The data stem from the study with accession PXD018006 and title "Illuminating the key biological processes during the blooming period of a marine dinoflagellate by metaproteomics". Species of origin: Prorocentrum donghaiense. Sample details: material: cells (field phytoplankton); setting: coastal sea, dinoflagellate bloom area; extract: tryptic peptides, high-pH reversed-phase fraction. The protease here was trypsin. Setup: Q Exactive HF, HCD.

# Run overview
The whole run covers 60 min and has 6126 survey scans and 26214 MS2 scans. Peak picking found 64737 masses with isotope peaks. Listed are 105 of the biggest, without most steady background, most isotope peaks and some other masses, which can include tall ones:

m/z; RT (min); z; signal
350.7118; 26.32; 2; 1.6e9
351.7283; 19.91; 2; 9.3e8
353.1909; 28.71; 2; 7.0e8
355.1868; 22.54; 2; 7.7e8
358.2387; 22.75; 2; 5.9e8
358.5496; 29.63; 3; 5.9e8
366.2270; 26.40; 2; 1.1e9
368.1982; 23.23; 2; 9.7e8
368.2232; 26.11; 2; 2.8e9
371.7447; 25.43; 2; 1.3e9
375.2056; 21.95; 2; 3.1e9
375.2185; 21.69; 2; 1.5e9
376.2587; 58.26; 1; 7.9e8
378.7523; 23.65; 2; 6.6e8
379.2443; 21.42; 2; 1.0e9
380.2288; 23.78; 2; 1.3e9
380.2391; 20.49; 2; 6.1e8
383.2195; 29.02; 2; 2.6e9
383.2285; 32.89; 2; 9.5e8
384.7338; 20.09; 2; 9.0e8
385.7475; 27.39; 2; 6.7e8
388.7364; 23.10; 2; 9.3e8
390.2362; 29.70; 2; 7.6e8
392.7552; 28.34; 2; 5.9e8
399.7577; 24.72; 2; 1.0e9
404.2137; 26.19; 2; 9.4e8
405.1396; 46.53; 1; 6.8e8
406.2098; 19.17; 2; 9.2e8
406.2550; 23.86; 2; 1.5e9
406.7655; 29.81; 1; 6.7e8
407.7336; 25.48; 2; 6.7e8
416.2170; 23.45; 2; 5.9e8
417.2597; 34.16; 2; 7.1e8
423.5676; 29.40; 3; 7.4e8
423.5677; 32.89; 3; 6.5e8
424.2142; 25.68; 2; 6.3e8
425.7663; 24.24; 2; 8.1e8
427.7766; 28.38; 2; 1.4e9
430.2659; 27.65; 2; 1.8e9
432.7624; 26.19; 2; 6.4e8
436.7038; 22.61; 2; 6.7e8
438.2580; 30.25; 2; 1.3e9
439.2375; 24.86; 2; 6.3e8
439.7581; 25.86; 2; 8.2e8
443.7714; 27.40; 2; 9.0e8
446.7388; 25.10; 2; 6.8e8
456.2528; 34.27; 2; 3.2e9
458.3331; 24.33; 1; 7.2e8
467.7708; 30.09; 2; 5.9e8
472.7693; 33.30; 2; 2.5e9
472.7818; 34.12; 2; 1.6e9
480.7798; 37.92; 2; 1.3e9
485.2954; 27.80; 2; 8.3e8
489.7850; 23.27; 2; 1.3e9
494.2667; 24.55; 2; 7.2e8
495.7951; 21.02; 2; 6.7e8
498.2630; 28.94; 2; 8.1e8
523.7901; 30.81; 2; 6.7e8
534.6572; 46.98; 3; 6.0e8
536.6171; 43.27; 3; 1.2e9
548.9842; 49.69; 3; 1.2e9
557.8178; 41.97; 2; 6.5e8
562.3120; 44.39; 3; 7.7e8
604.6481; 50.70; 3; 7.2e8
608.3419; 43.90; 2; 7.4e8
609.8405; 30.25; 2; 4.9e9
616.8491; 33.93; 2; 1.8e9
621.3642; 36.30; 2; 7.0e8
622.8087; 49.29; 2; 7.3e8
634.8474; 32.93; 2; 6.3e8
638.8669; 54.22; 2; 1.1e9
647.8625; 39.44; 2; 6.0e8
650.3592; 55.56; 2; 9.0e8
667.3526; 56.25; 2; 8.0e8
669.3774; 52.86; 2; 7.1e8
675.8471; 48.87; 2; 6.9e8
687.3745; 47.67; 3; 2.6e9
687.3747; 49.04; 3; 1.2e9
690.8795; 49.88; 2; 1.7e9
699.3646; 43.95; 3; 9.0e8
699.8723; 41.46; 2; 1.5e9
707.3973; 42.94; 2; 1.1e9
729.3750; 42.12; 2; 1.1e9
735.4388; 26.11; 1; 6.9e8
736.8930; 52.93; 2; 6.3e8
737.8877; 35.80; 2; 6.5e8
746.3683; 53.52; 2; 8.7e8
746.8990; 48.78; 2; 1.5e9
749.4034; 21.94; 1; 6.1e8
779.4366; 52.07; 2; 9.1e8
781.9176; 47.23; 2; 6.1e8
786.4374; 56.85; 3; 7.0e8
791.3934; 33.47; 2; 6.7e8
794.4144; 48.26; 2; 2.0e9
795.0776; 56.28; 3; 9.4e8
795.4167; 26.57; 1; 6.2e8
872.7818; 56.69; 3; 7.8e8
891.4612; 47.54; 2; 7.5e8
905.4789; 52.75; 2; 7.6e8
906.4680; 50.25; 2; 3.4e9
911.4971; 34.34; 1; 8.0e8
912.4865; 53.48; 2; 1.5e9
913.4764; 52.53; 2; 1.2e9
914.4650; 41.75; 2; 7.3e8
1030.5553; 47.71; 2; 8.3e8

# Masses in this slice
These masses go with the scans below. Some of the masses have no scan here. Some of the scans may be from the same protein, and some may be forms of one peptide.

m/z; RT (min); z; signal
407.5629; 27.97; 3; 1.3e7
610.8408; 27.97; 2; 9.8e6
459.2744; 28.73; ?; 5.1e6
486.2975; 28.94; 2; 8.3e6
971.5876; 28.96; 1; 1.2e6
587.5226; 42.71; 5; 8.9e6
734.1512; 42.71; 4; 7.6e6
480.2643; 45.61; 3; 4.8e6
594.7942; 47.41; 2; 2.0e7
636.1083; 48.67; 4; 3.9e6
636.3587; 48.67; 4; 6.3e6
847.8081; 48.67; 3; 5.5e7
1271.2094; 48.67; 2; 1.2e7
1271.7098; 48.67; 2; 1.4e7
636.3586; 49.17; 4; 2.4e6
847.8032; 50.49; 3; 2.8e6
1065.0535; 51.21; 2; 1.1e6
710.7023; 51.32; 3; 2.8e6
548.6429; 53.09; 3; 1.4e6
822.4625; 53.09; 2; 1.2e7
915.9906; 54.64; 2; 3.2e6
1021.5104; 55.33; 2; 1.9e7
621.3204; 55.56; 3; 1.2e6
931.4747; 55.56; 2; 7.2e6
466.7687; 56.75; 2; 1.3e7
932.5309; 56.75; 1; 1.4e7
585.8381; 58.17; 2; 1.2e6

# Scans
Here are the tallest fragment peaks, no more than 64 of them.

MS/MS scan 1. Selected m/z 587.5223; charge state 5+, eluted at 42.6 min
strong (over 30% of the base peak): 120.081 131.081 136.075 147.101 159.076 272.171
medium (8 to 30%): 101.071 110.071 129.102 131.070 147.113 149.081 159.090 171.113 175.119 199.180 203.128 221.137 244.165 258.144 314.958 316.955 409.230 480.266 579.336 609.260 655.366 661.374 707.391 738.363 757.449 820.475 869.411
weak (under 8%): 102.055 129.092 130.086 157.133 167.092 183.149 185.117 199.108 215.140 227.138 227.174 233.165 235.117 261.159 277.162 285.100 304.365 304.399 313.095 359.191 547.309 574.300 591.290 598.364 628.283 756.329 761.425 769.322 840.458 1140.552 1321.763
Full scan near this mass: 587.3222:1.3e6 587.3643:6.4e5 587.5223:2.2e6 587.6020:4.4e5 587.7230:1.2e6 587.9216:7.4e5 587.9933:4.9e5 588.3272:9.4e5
Peak labels:
y1 +R 175.119
y2 +P 272.171
y3 +H 409.230
y4 +A 480.266
y5 +V 579.336
y6 +Q 707.391
y7 +L 820.475
y12 1321.763
y12^2+ 661.374
y14^2+ +VT 761.425
y16^2+ +TG 840.458
b2 +SA 159.076
b11 1140.552
a2 131.081
a3 244.165
int(VA) 171.113
int(PT) 199.108
int(LI-28) 199.180
int(IT) 215.140
int(LI) 227.174
int(FL-28) 233.165
int(PH) 235.117
int(TGV) 258.144
int(FL) 261.159
int(TGVT) 359.191
int(PTTDGH) 609.260
immonium Q 101.071
immonium H 110.071
immonium F 120.081
Proposed peptide: SALPTTDGHFLITGVTPGPHLLQVAHPR at M+1
Assignment confidence: 90%
Other contenders: none close
Protein: ER membrane protein complex subunit 7 beta-sandwich domain-containing protein (PCOR1329_LOCUS78257, A0ABN9XMX5, Prorocentrum cordatum)

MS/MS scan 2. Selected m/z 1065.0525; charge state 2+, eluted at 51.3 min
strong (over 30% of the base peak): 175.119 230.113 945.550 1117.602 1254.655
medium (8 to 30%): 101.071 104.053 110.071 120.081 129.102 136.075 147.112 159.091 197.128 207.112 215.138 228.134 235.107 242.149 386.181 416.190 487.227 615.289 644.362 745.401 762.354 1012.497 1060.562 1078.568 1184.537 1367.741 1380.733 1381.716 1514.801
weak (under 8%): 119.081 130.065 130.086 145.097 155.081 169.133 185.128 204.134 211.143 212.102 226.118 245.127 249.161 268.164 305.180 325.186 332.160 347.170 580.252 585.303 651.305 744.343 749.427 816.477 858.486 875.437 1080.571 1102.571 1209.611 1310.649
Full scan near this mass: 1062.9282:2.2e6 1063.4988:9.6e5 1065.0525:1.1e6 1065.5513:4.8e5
Peak labels:
y1 +R 175.119
y6 749.427
y8 +PV 945.550
y9 +D 1060.562
y10 +G 1117.602
y11 +H 1254.655
y12 +I 1367.741
y13 +F 1514.801
b2 +TQ 230.113
b3 +W 416.190
b4 +A 487.227
b5 +Q 615.289
b6 +F 762.354
b7 +I 875.437
b8 +H 1012.497
b10 +GD 1184.537
b2-18 212.102
b6-18 744.343
int(PV-28) 169.133
int(PV) 197.128
int(FS-28) 207.112
int(NI) 228.134
int(FS) 235.107
int(AQF) 347.170
int(QWA) 386.181
immonium Q 101.071
immonium H 110.071
immonium F 120.081
immonium W 159.091
Proposed peptide: TQWAQFIHGDPVFSNIIR
Assignment confidence: 99%
Other contenders: none close
Protein: Aminoglycoside phosphotransferase domain-containing protein (PCOR1329_LOCUS36184, A0ABN9T6Z2, Prorocentrum cordatum)

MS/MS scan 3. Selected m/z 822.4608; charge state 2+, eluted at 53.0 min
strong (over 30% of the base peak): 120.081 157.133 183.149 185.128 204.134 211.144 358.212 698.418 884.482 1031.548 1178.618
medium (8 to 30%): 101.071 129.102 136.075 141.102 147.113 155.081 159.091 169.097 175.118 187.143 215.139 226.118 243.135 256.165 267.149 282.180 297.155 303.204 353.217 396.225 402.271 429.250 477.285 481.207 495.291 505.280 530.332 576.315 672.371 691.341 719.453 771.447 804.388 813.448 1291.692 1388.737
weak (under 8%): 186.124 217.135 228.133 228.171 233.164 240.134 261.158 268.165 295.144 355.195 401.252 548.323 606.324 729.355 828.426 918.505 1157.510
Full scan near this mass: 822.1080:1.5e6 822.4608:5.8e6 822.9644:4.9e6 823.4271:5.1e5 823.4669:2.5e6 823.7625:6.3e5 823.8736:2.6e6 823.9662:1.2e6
Peak labels:
y1 +K 147.113
y2 +G 204.134
y3 +V 303.204
y4 +V 402.271
y6 +GA 530.332
y8 +PA 698.418
y9 +D 813.448
y10 +A 884.482
y11 +F 1031.548
y12 +F 1178.618
y13 +L 1291.692
b2 +AL 185.128
b3 +A 256.165
b4 +P 353.217
y1-18 129.102
y2-18 186.124
a2 157.133
a3 228.171
int(AP-28) 141.102
int(AP) 169.097
int(PL-28) 183.149
int(PL) 211.144
int(PAG) 226.118
int(GAV) 228.133
int(LF-28) 233.164
int(LF) 261.158
int(FF-28) 267.149
int(LAP) 282.180
int(FF) 295.144
int(PAGA) 297.155
int(PLF) 358.212
int(PAGAV) 396.225
int(APLF) 429.250
int(FFAD) 481.207
int(PAGAVV) 495.291
int(PLFF) 505.280
int(PLFFA) 576.315
int(PLFFAD) 691.341
immonium F 120.081
Proposed peptide: ALAPLFFADPAGAVVGK
Assignment confidence: 99%
Other contenders: none close
Protein: Uncharacterized protein (PCOR1329_LOCUS40954, A0ABN9TPM3, Prorocentrum cordatum)

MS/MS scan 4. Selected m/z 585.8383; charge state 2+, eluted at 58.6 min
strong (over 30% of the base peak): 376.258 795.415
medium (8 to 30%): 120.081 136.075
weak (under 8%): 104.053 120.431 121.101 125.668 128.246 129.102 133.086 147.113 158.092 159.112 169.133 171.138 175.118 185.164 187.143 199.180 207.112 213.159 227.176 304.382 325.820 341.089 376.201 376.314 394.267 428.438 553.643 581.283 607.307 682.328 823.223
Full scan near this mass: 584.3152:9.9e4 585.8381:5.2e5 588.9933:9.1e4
Peak labels: no assignments
Proposed peptide: no reliable match

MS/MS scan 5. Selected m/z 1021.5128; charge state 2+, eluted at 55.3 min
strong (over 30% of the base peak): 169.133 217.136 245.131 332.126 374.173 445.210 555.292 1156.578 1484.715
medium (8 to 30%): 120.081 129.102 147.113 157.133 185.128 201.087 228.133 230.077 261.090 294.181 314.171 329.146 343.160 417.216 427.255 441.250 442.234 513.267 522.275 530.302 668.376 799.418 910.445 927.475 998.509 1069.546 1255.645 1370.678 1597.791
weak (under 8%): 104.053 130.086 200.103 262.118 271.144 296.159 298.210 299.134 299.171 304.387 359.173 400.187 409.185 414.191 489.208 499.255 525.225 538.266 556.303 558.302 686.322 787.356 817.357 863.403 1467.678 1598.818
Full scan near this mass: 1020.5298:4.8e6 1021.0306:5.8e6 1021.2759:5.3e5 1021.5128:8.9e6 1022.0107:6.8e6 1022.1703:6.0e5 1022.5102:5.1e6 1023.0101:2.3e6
Peak labels:
y1 +K 147.113
y2 +F 294.181
y3 +F 441.250
y4 +N 555.292
y5 +L 668.376
y6 +M 799.418
y7 +Q 927.475
y8 +A 998.509
y9 +A 1069.546
y10 +S 1156.578
y11 +V 1255.645
y12 +D 1370.678
y13 +N 1484.715
y14 +I 1597.791
b2 +IM 245.131
b3 +E 374.173
b4 +A 445.210
b7 +IND 787.356
y1-18 129.102
y1-17 130.086
y4-17 538.266
y7-17 910.445
y13-17 1467.678
a2 217.136
a4 417.216
int(AI-28) 157.133
int(AI) 185.128
int(AQ) 200.103
int(EA) 201.087
int(IN) 228.133
int(ND) 230.077
int(ME) 261.090
int(NF) 262.118
int(EAI-18) 296.159
int(AIN) 299.171
int(EAI) 314.171
int(NDV) 329.146
int(MEA) 332.126
int(IND) 343.160
int(MLN) 359.173
int(NFF) 409.185
immonium M 104.053
immonium F 120.081
Proposed peptide: IMEAINDVSAAQMLNFFK
Assignment confidence: 90%
Other contenders: none close
Protein: ADP,ATP carrier protein (PCOR1329_LOCUS33316, A0ABN9SWN5, Prorocentrum cordatum)

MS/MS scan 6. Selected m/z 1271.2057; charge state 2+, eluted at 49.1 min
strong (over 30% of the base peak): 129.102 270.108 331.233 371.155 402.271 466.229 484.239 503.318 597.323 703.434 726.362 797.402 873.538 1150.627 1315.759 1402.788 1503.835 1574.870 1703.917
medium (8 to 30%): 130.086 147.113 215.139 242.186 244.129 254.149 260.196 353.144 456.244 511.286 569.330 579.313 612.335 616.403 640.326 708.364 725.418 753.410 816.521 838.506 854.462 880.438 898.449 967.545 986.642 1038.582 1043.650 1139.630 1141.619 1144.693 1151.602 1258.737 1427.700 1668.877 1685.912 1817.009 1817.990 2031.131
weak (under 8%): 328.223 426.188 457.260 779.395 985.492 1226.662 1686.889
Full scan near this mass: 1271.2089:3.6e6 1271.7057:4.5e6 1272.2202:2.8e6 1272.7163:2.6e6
Peak labels:
y1 +K 147.113
y2 +L 260.196
y3 +A 331.233
y4 +A 402.271
y5 +T 503.318
y6 +L 616.403
y7 +S 703.434
y8 +L 816.521
y9 +G 873.538
y11 +GI 1043.650
y12 +T 1144.693
y13 +N 1258.737
y14 +G 1315.759
y15 +S 1402.788
y16 +T 1503.835
y17 +A 1574.870
y18 +E 1703.917
y19 +I 1817.009
y21 +TL 2031.131
y24^2+ +PGD 1150.627
b2 +IK 242.186
b5 +PGD 511.286
b6 +T 612.335
b7 +L 725.418
b8 +I 838.506
b9 +E 967.545
b10 +A 1038.582
b11 +T 1139.630
b12 +S 1226.662
b17 1668.877
b24^2+ 1141.619
y1-18 129.102
y1-17 130.086
y18-18 1685.912
y18-17 1686.889
int(TL) 215.139
int(TAA) 244.129
int(PGD) 270.108
int(TLI) 328.223
int(PGDT) 371.155
int(PGDTL) 484.239
int(PGDTLI) 597.323
Proposed peptide: IKPGDTLIEATSGNTGIGLSLTAALK
Assignment confidence: 99%
Other contenders: none close
Protein: Tryptophan synthase beta chain-like PALP domain-containing protein (PCOR1329_LOCUS29382, A0ABN9SG27, Prorocentrum cordatum)

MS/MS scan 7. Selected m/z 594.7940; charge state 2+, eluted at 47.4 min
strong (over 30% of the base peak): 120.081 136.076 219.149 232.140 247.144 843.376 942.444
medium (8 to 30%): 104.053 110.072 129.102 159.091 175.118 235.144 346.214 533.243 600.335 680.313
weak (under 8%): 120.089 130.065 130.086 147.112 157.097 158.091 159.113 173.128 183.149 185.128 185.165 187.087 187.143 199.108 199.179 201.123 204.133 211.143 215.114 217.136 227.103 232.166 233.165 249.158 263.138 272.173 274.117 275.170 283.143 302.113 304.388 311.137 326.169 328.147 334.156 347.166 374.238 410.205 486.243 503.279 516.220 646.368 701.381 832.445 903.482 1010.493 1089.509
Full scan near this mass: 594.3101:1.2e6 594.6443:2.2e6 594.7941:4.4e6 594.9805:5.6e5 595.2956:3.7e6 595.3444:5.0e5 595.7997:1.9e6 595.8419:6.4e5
Peak labels:
y1 +R 175.118
y2 +G 232.140
y3 +D 347.166
y4 +W 533.243
y5 +F 680.313
y6 +Y 843.376
y7 +V 942.444
y8 +F 1089.509
b2 +VF 247.144
b3 +V 346.214
y1-17 158.091
y2-17 215.114
y4-17 516.220
a2 219.149
int(VY-28) 235.144
int(VY) 263.138
int(WD-28) 274.117
int(YF-28) 283.143
int(WD) 302.113
int(YF) 311.137
int(FW) 334.156
int(FVY) 410.205
immonium F 120.081
immonium Y 136.076
immonium W 159.091
Proposed peptide: VFVYFWDGR
Assignment confidence: 99%
Other contenders: none close
Protein: EF-hand domain-containing protein (PCOR1329_LOCUS23331, A0ABN9RT16, Prorocentrum cordatum)

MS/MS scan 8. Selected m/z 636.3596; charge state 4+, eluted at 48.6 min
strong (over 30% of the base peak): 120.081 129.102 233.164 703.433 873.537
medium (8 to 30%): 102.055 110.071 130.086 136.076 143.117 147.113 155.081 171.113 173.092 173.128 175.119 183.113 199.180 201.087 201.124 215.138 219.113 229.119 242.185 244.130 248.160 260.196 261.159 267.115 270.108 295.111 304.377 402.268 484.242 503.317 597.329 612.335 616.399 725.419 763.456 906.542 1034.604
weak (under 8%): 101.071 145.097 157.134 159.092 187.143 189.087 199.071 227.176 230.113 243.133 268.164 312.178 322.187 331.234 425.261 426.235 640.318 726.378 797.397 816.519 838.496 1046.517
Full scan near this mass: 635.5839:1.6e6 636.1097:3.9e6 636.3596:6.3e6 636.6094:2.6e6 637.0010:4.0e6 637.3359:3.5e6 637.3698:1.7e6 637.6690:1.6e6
Peak labels:
y1 +K 147.113
y2 +L 260.196
y3 +A 331.234
y4 +A 402.268
y5 +T 503.317
y6 +L 616.399
y7 +S 703.433
y8 +L 816.519
y9 +G 873.537
b2 +IK 242.185
b6 612.335
b7 +L 725.419
b8 +I 838.496
y1-18 129.102
y1-17 130.086
int(TAA) 244.130
int(PGD) 270.108
int(PGDTL) 484.242
immonium E 102.055
Proposed peptide: IKPGDTLIEATSGNTGIGLSLTAALK at M+1
Assignment confidence: 95%
Other contenders: none close
Protein: Tryptophan synthase beta chain-like PALP domain-containing protein (PCOR1329_LOCUS29382, A0ABN9SG27, Prorocentrum cordatum)

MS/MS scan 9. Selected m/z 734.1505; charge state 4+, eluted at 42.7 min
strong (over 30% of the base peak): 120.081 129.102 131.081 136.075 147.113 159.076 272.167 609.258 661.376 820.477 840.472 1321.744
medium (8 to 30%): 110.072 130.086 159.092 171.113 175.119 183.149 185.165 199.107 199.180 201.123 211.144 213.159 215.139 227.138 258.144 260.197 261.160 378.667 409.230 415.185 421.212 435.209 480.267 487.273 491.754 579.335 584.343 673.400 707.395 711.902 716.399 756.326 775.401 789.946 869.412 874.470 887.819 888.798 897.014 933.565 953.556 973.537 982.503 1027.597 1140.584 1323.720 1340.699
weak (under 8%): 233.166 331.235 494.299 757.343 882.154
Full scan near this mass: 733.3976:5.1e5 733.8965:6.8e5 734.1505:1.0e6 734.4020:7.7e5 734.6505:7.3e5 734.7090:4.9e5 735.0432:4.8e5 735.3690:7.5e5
Peak labels:
y1 +R 175.119
y2 +P 272.167
y3 +H 409.230
y4 +A 480.267
y5 +V 579.335
y6 +Q 707.395
y7 +L 820.477
y8 +L 933.565
y10^2+ +PH 584.343
y12 +PG 1321.744
y12^2+ 661.376
y13^2+ +T 711.902
y15^2+ +GV 789.946
y16^2+ +T 840.472
y17^2+ +I 897.014
y18^2+ +L 953.556
b2 +SA 159.076
b26^3+ 887.819
a2 131.081
int(VA) 171.113
int(LP-28) 183.149
int(PT) 199.107
int(VT) 201.123
int(LP) 211.144
int(IT) 215.139
int(FL-28) 233.166
int(TGV) 258.144
int(FL) 261.160
int(PTTD) 415.185
int(PTTDGH) 609.258
immonium H 110.072
immonium F 120.081
Proposed peptide: SALPTTDGHFLITGVTPGPHLLQVAHPR at M+1
Assignment confidence: 99%
Other contenders: none close
Protein: ER membrane protein complex subunit 7 beta-sandwich domain-containing protein (PCOR1329_LOCUS78257, A0ABN9XMX5, Prorocentrum cordatum)

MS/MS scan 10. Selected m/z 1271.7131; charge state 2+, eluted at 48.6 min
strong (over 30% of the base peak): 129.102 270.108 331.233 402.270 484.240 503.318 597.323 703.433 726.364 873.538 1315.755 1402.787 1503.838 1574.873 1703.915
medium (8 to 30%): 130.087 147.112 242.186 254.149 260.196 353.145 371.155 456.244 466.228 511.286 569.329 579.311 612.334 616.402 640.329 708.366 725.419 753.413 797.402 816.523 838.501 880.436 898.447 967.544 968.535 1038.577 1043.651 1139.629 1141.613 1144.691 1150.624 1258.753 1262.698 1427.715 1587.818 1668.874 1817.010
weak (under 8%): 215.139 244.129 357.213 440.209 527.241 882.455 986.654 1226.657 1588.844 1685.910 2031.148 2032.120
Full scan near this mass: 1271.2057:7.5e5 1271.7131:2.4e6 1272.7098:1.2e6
Peak labels:
y1 +K 147.112
y2 +L 260.196
y3 +A 331.233
y4 +A 402.270
y5 +T 503.318
y6 +L 616.402
y7 +S 703.433
y8 +L 816.523
y9 +G 873.538
y11 +GI 1043.651
y12 +T 1144.691
y14 +GN 1315.755
y15 +S 1402.787
y16 +T 1503.838
y17 +A 1574.873
y18 +E 1703.915
y19 +I 1817.010
y24^2+ 1150.624
b2 +IK 242.186
b5 +PGD 511.286
b6 +T 612.334
b7 +L 725.419
b8 +I 838.501
b9 +E 967.544
b10 +A 1038.577
b11 +T 1139.629
b12 +S 1226.657
b17 1668.874
b24^2+ 1141.613
y1-18 129.102
y1-17 130.087
y18-18 1685.910
p-17^2+ 1262.698
int(TL) 215.139
int(TAA) 244.129
int(PGD) 270.108
int(LTAA) 357.213
int(PGDT) 371.155
int(PGDTL) 484.240
int(PGDTLI) 597.323
Proposed peptide: IKPGDTLIEATSGNTGIGLSLTAALK at M+1
Assignment confidence: 99%
Other contenders: none close
Protein: Tryptophan synthase beta chain-like PALP domain-containing protein (PCOR1329_LOCUS29382, A0ABN9SG27, Prorocentrum cordatum)

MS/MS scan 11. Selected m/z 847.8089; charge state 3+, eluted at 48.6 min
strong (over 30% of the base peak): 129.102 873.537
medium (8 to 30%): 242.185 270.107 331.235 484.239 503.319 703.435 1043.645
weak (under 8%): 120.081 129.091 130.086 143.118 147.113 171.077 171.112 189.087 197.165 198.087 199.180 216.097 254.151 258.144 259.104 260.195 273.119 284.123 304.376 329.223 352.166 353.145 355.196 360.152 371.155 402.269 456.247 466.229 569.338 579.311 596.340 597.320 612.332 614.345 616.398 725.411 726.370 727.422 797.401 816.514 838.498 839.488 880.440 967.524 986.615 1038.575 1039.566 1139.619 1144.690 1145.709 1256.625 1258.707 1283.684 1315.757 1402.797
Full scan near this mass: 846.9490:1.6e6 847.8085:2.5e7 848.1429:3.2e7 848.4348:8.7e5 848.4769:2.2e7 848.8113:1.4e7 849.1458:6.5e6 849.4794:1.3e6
The same neutral mass as scan 6, in a different charge state and at about the same time. The peaks in common include that scan's y6, y7, y8, y9, y11, y12, y14 and y15.
Peak labels:
y1 +K 147.113
y2 +L 260.195
y3 +A 331.235
y4 +A 402.269
y5 +T 503.319
y6 +L 616.398
y7 +S 703.435
y8 +L 816.514
y9 +G 873.537
y10 +I 986.615
y11 +G 1043.645
y12 +T 1144.690
y14 +GN 1315.757
y15 +S 1402.797
b2 +IK 242.185
b6 612.332
b7 +L 725.411
b8 +I 838.498
b10 +EA 1038.575
b11 +T 1139.619
b13 +SG 1283.684
y1-18 129.102
y1-17 130.086
int(GI-28) 143.118
int(TS-18) 171.077
int(GI) 171.112
int(TS) 189.087
int(NT-18) 198.087
int(NT) 216.097
int(GLS) 258.144
int(SGN) 259.104
int(PGD) 270.107
int(GNT) 273.119
int(TSGN) 360.152
int(PGDT) 371.155
int(PGDTL) 484.239
int(PGDTLI) 597.320
Proposed peptide: IKPGDTLIEATSGNTGIGLSLTAALK
Assignment confidence: 99%
Other contenders: none close
Protein: Tryptophan synthase beta chain-like PALP domain-containing protein (PCOR1329_LOCUS29382, A0ABN9SG27, Prorocentrum cordatum)

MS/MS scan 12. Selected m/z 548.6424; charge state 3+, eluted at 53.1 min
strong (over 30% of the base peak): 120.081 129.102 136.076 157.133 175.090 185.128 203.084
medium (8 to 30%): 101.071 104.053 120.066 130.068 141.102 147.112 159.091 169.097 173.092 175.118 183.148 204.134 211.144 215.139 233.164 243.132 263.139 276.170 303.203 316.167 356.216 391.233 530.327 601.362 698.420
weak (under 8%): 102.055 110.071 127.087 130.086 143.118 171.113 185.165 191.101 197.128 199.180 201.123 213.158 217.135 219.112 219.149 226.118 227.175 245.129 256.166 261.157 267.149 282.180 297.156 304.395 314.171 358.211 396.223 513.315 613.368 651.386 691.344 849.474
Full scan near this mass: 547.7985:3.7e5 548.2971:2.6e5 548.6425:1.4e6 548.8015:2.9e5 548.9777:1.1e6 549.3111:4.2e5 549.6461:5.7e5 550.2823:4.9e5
Same neutral mass as scan 3, at another charge and at about the same time. The peaks in common include that scan's b2, b3, y1, y2, y3, y6 and y8.
Peak labels:
y1 +K 147.112
y2 +G 204.134
y3 +V 303.203
y6 +GAV 530.327
y7 +A 601.362
y8 +P 698.420
b2 +AL 185.128
b3 +A 256.166
b6 +PLF 613.368
y1-18 129.102
y1-17 130.086
a2 157.133
int(PAG) 226.118
int(LAP) 282.180
int(PAGA) 297.156
int(PLF) 358.211
int(PAGAV) 396.223
int(PLFFAD) 691.344
immonium F 120.081
Proposed peptide: ALAPLFFADPAGAVVGK
Assignment confidence: 99%
Other contenders: none close
Protein: Uncharacterized protein (PCOR1329_LOCUS40954, A0ABN9TPM3, Prorocentrum cordatum)

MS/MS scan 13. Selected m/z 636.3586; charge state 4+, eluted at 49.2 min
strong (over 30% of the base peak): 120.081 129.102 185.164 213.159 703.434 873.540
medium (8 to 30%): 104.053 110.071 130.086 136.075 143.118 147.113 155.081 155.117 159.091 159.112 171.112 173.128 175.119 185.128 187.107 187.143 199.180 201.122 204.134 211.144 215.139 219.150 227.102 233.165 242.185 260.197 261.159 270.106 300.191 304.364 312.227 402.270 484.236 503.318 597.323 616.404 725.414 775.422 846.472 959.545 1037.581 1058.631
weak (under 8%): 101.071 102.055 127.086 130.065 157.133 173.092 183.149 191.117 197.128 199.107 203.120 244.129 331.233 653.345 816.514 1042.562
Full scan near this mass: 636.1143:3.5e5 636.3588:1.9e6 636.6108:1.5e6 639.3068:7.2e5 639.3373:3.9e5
Peak labels:
y1 +K 147.113
y2 +L 260.197
y3 +A 331.233
y4 +A 402.270
y5 +T 503.318
y6 +L 616.404
y7 +S 703.434
y8 +L 816.514
y9 +G 873.540
b2 +IK 242.185
b7 725.414
y1-18 129.102
y1-17 130.086
y6-17^2+ 300.191
int(TAA) 244.129
int(PGD) 270.106
int(PGDTL) 484.236
int(PGDTLI) 597.323
immonium E 102.055
Proposed peptide: IKPGDTLIEATSGNTGIGLSLTAALK at M+1
Assignment confidence: 85%
Other contenders: none close
Protein: Tryptophan synthase beta chain-like PALP domain-containing protein (PCOR1329_LOCUS29382, A0ABN9SG27, Prorocentrum cordatum)

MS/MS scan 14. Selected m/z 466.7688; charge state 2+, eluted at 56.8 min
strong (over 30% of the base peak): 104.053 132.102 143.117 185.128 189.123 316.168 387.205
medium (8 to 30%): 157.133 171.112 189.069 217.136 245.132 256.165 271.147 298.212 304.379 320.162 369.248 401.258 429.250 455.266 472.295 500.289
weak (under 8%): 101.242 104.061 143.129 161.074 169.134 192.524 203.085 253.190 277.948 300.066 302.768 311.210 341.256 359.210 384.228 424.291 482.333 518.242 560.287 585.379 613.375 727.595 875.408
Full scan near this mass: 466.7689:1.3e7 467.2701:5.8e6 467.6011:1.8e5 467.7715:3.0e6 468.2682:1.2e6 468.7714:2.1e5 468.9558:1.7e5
Peak labels:
y1 +L 132.102
y2 +G 189.123
y3 +M 320.162
b2 +LA 185.128
b3 +M 316.168
b4 +I 429.250
b5 +A 500.289
b6 +I 613.375
y2-18 171.112
a2 157.133
a4 401.258
a5 472.295
a6 585.379
int(MG-28) 161.074
int(MG) 189.069
int(AM) 203.085
int(MI-28) 217.136
int(MI) 245.132
int(IAI) 298.212
int(AMIA) 387.205
immonium M 104.053
Proposed peptide: LAMIAIMGL
Assignment confidence: 99%
Other contenders: none close
Protein: Uncharacterized protein (PCOR1329_LOCUS42491, A0ABN9TUJ9, Prorocentrum cordatum)

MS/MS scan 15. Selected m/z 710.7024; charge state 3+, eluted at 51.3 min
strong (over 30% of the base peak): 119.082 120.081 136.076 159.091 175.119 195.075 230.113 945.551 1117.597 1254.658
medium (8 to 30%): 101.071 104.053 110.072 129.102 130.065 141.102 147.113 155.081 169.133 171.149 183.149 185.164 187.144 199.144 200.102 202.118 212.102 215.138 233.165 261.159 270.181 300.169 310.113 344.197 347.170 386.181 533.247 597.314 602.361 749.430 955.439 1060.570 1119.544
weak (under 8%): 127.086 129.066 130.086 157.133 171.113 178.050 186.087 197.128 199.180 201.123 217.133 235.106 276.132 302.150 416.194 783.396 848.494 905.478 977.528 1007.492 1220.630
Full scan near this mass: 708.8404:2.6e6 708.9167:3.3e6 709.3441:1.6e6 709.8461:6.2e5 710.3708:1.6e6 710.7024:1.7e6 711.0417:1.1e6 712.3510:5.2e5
Peak labels:
y1 +R 175.119
y5 602.361
y6 +F 749.430
y7 +V 848.494
y8 +P 945.551
y9 +D 1060.570
y10 +G 1117.597
y11 +H 1254.658
b2 +TQ 230.113
b3 +W 416.194
b2-18 212.102
a2 202.118
int(PV-28) 169.133
int(PV) 197.128
int(AQ) 200.102
int(FI-28) 233.165
int(FS) 235.106
int(FI) 261.159
int(QF) 276.132
int(HGD) 310.113
int(PVF) 344.197
int(AQF) 347.170
int(QWA) 386.181
int(WAQF) 533.247
immonium Q 101.071
immonium H 110.072
immonium F 120.081
immonium W 159.091
Proposed peptide: TQWAQFIHGDPVFSNIIR at M+1
Assignment confidence: 98%
Other contenders: none close
Protein: Aminoglycoside phosphotransferase domain-containing protein (PCOR1329_LOCUS36184, A0ABN9T6Z2, Prorocentrum cordatum)

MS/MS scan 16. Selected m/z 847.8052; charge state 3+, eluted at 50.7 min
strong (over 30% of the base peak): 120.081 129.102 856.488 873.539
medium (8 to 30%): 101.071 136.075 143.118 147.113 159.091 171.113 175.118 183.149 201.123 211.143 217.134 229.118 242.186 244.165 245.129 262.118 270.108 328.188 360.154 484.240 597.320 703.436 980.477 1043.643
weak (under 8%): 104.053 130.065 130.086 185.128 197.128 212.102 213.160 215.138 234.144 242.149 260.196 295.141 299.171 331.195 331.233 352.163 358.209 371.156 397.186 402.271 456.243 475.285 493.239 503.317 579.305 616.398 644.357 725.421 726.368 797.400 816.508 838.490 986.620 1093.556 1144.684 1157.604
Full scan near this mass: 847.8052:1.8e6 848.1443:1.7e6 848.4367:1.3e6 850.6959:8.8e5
The same neutral mass as scan 6, at another charge, but 2 min later. Recurring here: scan 6's y4, y5, y6, y7, y8, y9, y11 and y12.
Peak labels:
y1 +K 147.113
y2 +L 260.196
y3 +A 331.233
y4 +A 402.271
y5 +T 503.317
y6 +L 616.398
y7 +S 703.436
y8 +L 816.508
y9 +G 873.539
y10 +I 986.620
y11 +G 1043.643
y12 +T 1144.684
b2 +IK 242.186
b7 725.421
b8 +I 838.490
y1-18 129.102
y1-17 130.086
int(PGD) 270.108
int(PGDT) 371.156
int(PGDTL) 484.240
int(PGDTLI) 597.320
Proposed peptide: IKPGDTLIEATSGNTGIGLSLTAALK
Assignment confidence: 99%
Other contenders: none close
Protein: Tryptophan synthase beta chain-like PALP domain-containing protein (PCOR1329_LOCUS29382, A0ABN9SG27, Prorocentrum cordatum)

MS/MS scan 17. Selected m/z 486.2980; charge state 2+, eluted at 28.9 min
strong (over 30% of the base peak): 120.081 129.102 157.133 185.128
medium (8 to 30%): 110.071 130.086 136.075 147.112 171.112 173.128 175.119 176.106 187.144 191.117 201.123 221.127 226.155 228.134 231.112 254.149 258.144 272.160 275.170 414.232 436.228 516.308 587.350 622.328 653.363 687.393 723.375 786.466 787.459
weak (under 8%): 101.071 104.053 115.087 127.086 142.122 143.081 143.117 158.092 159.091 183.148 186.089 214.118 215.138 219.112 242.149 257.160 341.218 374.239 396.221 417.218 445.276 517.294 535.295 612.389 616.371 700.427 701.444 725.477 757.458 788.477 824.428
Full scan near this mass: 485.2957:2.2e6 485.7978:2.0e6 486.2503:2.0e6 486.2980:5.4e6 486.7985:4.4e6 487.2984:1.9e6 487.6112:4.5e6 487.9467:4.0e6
Peak labels:
y1 +K 147.112
y2 +Q 275.170
y3 +V 374.239
y4 +A 445.276
y5 +A 516.308
y6 +A 587.350
y7 +L 700.427
y8 +S 787.459
b2 +AL 185.128
b3 +S 272.160
y1-18 129.102
y1-17 130.086
y2-18 257.160
y2-17 258.144
b3-18 254.149
a2 157.133
int(AAA) 214.118
int(AAV) 242.149
immonium Q 101.071
Proposed peptide: ALSLAAAVQK
Assignment confidence: 99%
Other contenders: none close
Protein: Peptidase A1 domain-containing protein (PCOR1329_LOCUS23596, A0ABN9RW40, Prorocentrum cordatum)

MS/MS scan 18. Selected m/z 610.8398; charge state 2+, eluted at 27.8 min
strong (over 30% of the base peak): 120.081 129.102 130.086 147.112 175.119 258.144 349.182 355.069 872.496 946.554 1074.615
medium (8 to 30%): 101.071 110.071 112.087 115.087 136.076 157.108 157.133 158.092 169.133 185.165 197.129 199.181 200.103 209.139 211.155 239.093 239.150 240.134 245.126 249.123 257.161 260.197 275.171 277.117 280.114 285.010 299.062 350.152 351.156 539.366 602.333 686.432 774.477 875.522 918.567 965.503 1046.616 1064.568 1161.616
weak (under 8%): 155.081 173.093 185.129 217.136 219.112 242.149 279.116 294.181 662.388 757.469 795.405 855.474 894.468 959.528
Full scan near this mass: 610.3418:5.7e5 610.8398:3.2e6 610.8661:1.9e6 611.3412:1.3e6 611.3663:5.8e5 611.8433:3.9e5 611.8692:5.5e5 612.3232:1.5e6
Peak labels:
y1 +R 175.119
y3 +SS 349.182
y7 795.405
y8 +V 894.468
y9 +A 965.503
y10 +V 1064.568
b5 539.366
b6 +F 686.432
b7 +A 757.469
b8 +D 872.496
b9 +S 959.528
y1-18 157.108
y1-17 158.092
y2-17 245.126
b2-17 239.150
b8-17 855.474
immonium R-17 112.087
immonium F 120.081
Proposed peptide: RVAVLFADSSR
Assignment confidence: 99%
Other contenders: none close
Protein: Tryptophan synthase beta chain-like PALP domain-containing protein (PCOR1329_LOCUS29382, A0ABN9SG27, Prorocentrum cordatum)

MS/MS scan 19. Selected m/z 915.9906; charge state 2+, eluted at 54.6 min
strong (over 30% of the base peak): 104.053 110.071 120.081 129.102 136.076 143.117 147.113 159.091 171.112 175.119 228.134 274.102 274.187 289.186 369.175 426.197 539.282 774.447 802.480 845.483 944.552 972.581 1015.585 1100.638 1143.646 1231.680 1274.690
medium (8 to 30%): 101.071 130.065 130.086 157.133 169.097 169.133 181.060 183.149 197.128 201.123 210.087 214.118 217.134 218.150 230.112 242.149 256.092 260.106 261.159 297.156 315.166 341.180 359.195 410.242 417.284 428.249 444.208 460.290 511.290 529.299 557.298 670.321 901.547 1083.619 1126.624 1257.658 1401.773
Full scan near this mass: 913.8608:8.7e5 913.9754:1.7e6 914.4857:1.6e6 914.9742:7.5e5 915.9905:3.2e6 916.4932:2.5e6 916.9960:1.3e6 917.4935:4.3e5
Peak labels:
y1 +K 147.113
y2 +A 218.150
y3 +A 289.186
y4 +K[Carbamyl] 460.290
y7 +NSL 774.447
y8 +A 845.483
y9 +V 944.552
y10 +A 1015.585
y11 +Q 1143.646
y12 +M 1274.690
b3 +ESG 274.102
b5 +LG 444.208
b6 +L 557.298
y1-18 129.102
y1-17 130.086
y2-17 201.123
y11-17 1126.624
y12-17 1257.658
b3-18 256.092
b4-18 369.175
b5-18 426.197
b6-18 539.282
b7-18 670.321
a6 529.299
int(GL-28) 143.117
int(GL) 171.112
int(GLG) 228.134
int(AVA) 242.149
int(MQ) 260.106
int(NSL-18) 297.156
int(NSL) 315.166
immonium Q 101.071
immonium M 104.053
Proposed peptide: ESGLGLMQAVANSLK[Carbamyl]AAK
Assignment confidence: 85%
Other contenders: none close
Protein: Thioredoxin domain-containing protein (PCOR1329_LOCUS47370, A0ABN9UCN9, Prorocentrum cordatum)

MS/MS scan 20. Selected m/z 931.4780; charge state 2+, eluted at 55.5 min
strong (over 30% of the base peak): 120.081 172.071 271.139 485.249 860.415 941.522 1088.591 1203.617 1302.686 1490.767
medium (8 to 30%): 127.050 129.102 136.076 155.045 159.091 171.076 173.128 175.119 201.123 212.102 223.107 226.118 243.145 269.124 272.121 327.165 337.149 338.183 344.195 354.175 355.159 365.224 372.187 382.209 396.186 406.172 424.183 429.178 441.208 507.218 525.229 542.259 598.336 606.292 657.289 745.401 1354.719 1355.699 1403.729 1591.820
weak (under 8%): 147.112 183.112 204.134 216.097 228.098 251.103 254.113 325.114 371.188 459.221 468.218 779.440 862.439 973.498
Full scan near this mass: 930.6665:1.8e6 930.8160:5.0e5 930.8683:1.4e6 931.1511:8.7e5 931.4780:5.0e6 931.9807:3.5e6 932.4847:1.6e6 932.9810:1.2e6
Peak labels:
y1 +R 175.119
y2 +Y 338.183
y3 +F 485.249
y4 +I 598.336
y5 +F 745.401
y7 +PV 941.522
y8 +F 1088.591
y9 +D 1203.617
y10 +V 1302.686
y11 +T 1403.729
y12 +S 1490.767
y13 +T 1591.820
b2 +GN 172.071
b3 +V 271.139
b4 +T 372.187
b5 +S 459.221
y3-17 468.218
b2-17 155.045
b3-17 254.113
b4-18 354.175
b4-17 355.159
b5-18 441.208
b6-18 542.259
a3 243.145
a4 344.195
int(VT-28) 173.128
int(VT-18) 183.112
int(VT) 201.123
immonium F 120.081
immonium Y 136.076
Proposed peptide: GNVTSTVDFPVFIFYR
Assignment confidence: 99%
Other contenders: none close
Protein: Uncharacterized protein (PCOR1329_LOCUS28017, A0ABN9SG61, Prorocentrum cordatum)

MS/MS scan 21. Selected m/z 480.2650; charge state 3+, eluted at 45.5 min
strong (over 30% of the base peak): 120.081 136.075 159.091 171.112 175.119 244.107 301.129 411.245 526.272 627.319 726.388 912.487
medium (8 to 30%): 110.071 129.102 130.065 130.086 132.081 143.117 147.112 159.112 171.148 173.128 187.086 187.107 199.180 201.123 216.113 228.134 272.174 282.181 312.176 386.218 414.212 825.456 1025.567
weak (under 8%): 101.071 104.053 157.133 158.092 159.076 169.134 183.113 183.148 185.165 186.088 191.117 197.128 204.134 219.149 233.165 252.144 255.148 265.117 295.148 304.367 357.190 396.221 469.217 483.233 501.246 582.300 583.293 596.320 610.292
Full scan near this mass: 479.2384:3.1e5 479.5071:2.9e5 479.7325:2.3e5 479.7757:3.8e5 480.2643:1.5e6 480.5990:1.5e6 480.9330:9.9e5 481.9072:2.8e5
Peak labels:
y1 +R 175.119
y2 +H 312.176
y3 +V 411.245
y4 +D 526.272
y5 +T 627.319
y6 +V 726.388
y7 +V 825.456
y8 +S 912.487
y9 +L 1025.567
b2 +LG 171.112
b3 +G 228.134
b4 +W 414.212
y1-17 158.092
y2-17 295.148
y5-17 610.292
b6-18 596.320
a2 143.117
a4 386.218
int(SV-28) 159.112
int(LS-28) 173.128
int(LS-18) 183.113
int(SV) 187.107
int(LS) 201.123
int(GW-28) 216.113
int(GW) 244.107
int(GGW) 301.129
int(GWL) 357.190
immonium H 110.071
immonium W 159.091
Proposed peptide: LGGWLSVVTDVHR
Assignment confidence: 99%
Other contenders: none close
Protein: Uncharacterized protein (PCOR1329_LOCUS71048, A0ABN9X074, Prorocentrum cordatum)

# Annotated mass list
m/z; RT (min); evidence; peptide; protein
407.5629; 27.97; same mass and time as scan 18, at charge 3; RVAVLFADSSR; Tryptophan synthase beta chain-like PALP domain-containing protein (A0ABN9SG27)
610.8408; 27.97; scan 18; RVAVLFADSSR; Tryptophan synthase beta chain-like PALP domain-containing protein (A0ABN9SG27)
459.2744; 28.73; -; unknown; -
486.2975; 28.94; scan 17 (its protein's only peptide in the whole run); ALSLAAAVQK; Peptidase A1 domain-containing protein (A0ABN9RW40) (rests on one peptide)
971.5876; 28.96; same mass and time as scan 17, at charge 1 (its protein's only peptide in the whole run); ALSLAAAVQK; Peptidase A1 domain-containing protein (A0ABN9RW40) (rests on one peptide)
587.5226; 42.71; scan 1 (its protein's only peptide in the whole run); SALPTTDGHFLITGVTPGPHLLQVAHPR at M+1; ER membrane protein complex subunit 7 beta-sandwich domain-containing protein (A0ABN9XMX5) (rests on one peptide)
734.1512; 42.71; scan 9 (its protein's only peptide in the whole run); SALPTTDGHFLITGVTPGPHLLQVAHPR at M+1; ER membrane protein complex subunit 7 beta-sandwich domain-containing protein (A0ABN9XMX5) (rests on one peptide)
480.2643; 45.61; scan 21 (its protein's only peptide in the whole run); LGGWLSVVTDVHR; Uncharacterized protein (A0ABN9X074) (rests on one peptide)
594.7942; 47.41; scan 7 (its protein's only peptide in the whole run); VFVYFWDGR; EF-hand domain-containing protein (A0ABN9RT16) (rests on one peptide)
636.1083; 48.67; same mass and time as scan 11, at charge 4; IKPGDTLIEATSGNTGIGLSLTAALK; Tryptophan synthase beta chain-like PALP domain-containing protein (A0ABN9SG27)
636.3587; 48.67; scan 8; IKPGDTLIEATSGNTGIGLSLTAALK at M+1; Tryptophan synthase beta chain-like PALP domain-containing protein (A0ABN9SG27)
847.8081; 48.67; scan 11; IKPGDTLIEATSGNTGIGLSLTAALK; Tryptophan synthase beta chain-like PALP domain-containing protein (A0ABN9SG27)
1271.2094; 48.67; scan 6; IKPGDTLIEATSGNTGIGLSLTAALK; Tryptophan synthase beta chain-like PALP domain-containing protein (A0ABN9SG27)
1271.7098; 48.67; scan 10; IKPGDTLIEATSGNTGIGLSLTAALK at M+1; Tryptophan synthase beta chain-like PALP domain-containing protein (A0ABN9SG27)
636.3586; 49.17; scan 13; IKPGDTLIEATSGNTGIGLSLTAALK at M+1; Tryptophan synthase beta chain-like PALP domain-containing protein (A0ABN9SG27)
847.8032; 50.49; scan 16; IKPGDTLIEATSGNTGIGLSLTAALK; Tryptophan synthase beta chain-like PALP domain-containing protein (A0ABN9SG27)
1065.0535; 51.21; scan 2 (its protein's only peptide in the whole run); TQWAQFIHGDPVFSNIIR; Aminoglycoside phosphotransferase domain-containing protein (A0ABN9T6Z2) (rests on one peptide)
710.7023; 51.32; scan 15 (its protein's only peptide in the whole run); TQWAQFIHGDPVFSNIIR at M+1; Aminoglycoside phosphotransferase domain-containing protein (A0ABN9T6Z2) (rests on one peptide)
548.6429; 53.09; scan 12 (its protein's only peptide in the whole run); ALAPLFFADPAGAVVGK; Uncharacterized protein (A0ABN9TPM3) (rests on one peptide)
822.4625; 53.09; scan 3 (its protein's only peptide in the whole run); ALAPLFFADPAGAVVGK; Uncharacterized protein (A0ABN9TPM3) (rests on one peptide)
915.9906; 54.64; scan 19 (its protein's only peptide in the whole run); ESGLGLMQAVANSLK[Carbamyl]AAK; Thioredoxin domain-containing protein (A0ABN9UCN9) (rests on one peptide)
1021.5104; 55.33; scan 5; IMEAINDVSAAQMLNFFK; ADP,ATP carrier protein (A0ABN9SWN5)
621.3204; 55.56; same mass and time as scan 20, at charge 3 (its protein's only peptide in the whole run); GNVTSTVDFPVFIFYR; Uncharacterized protein (A0ABN9SG61) (rests on one peptide)
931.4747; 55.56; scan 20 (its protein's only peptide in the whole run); GNVTSTVDFPVFIFYR; Uncharacterized protein (A0ABN9SG61) (rests on one peptide)
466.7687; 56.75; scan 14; LAMIAIMGL; Uncharacterized protein (A0ABN9TUJ9)
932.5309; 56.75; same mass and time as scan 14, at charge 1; LAMIAIMGL; Uncharacterized protein (A0ABN9TUJ9)
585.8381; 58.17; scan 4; unknown; -

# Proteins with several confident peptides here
- Scans 6, 8, 10, 11, 13, 16 and 18: 2 peptides of Tryptophan synthase beta chain-like PALP domain-containing protein (PCOR1329_LOCUS29382, A0ABN9SG27, Prorocentrum cordatum). These scans cover residues 142-167 and 383-393 of its 433 residues.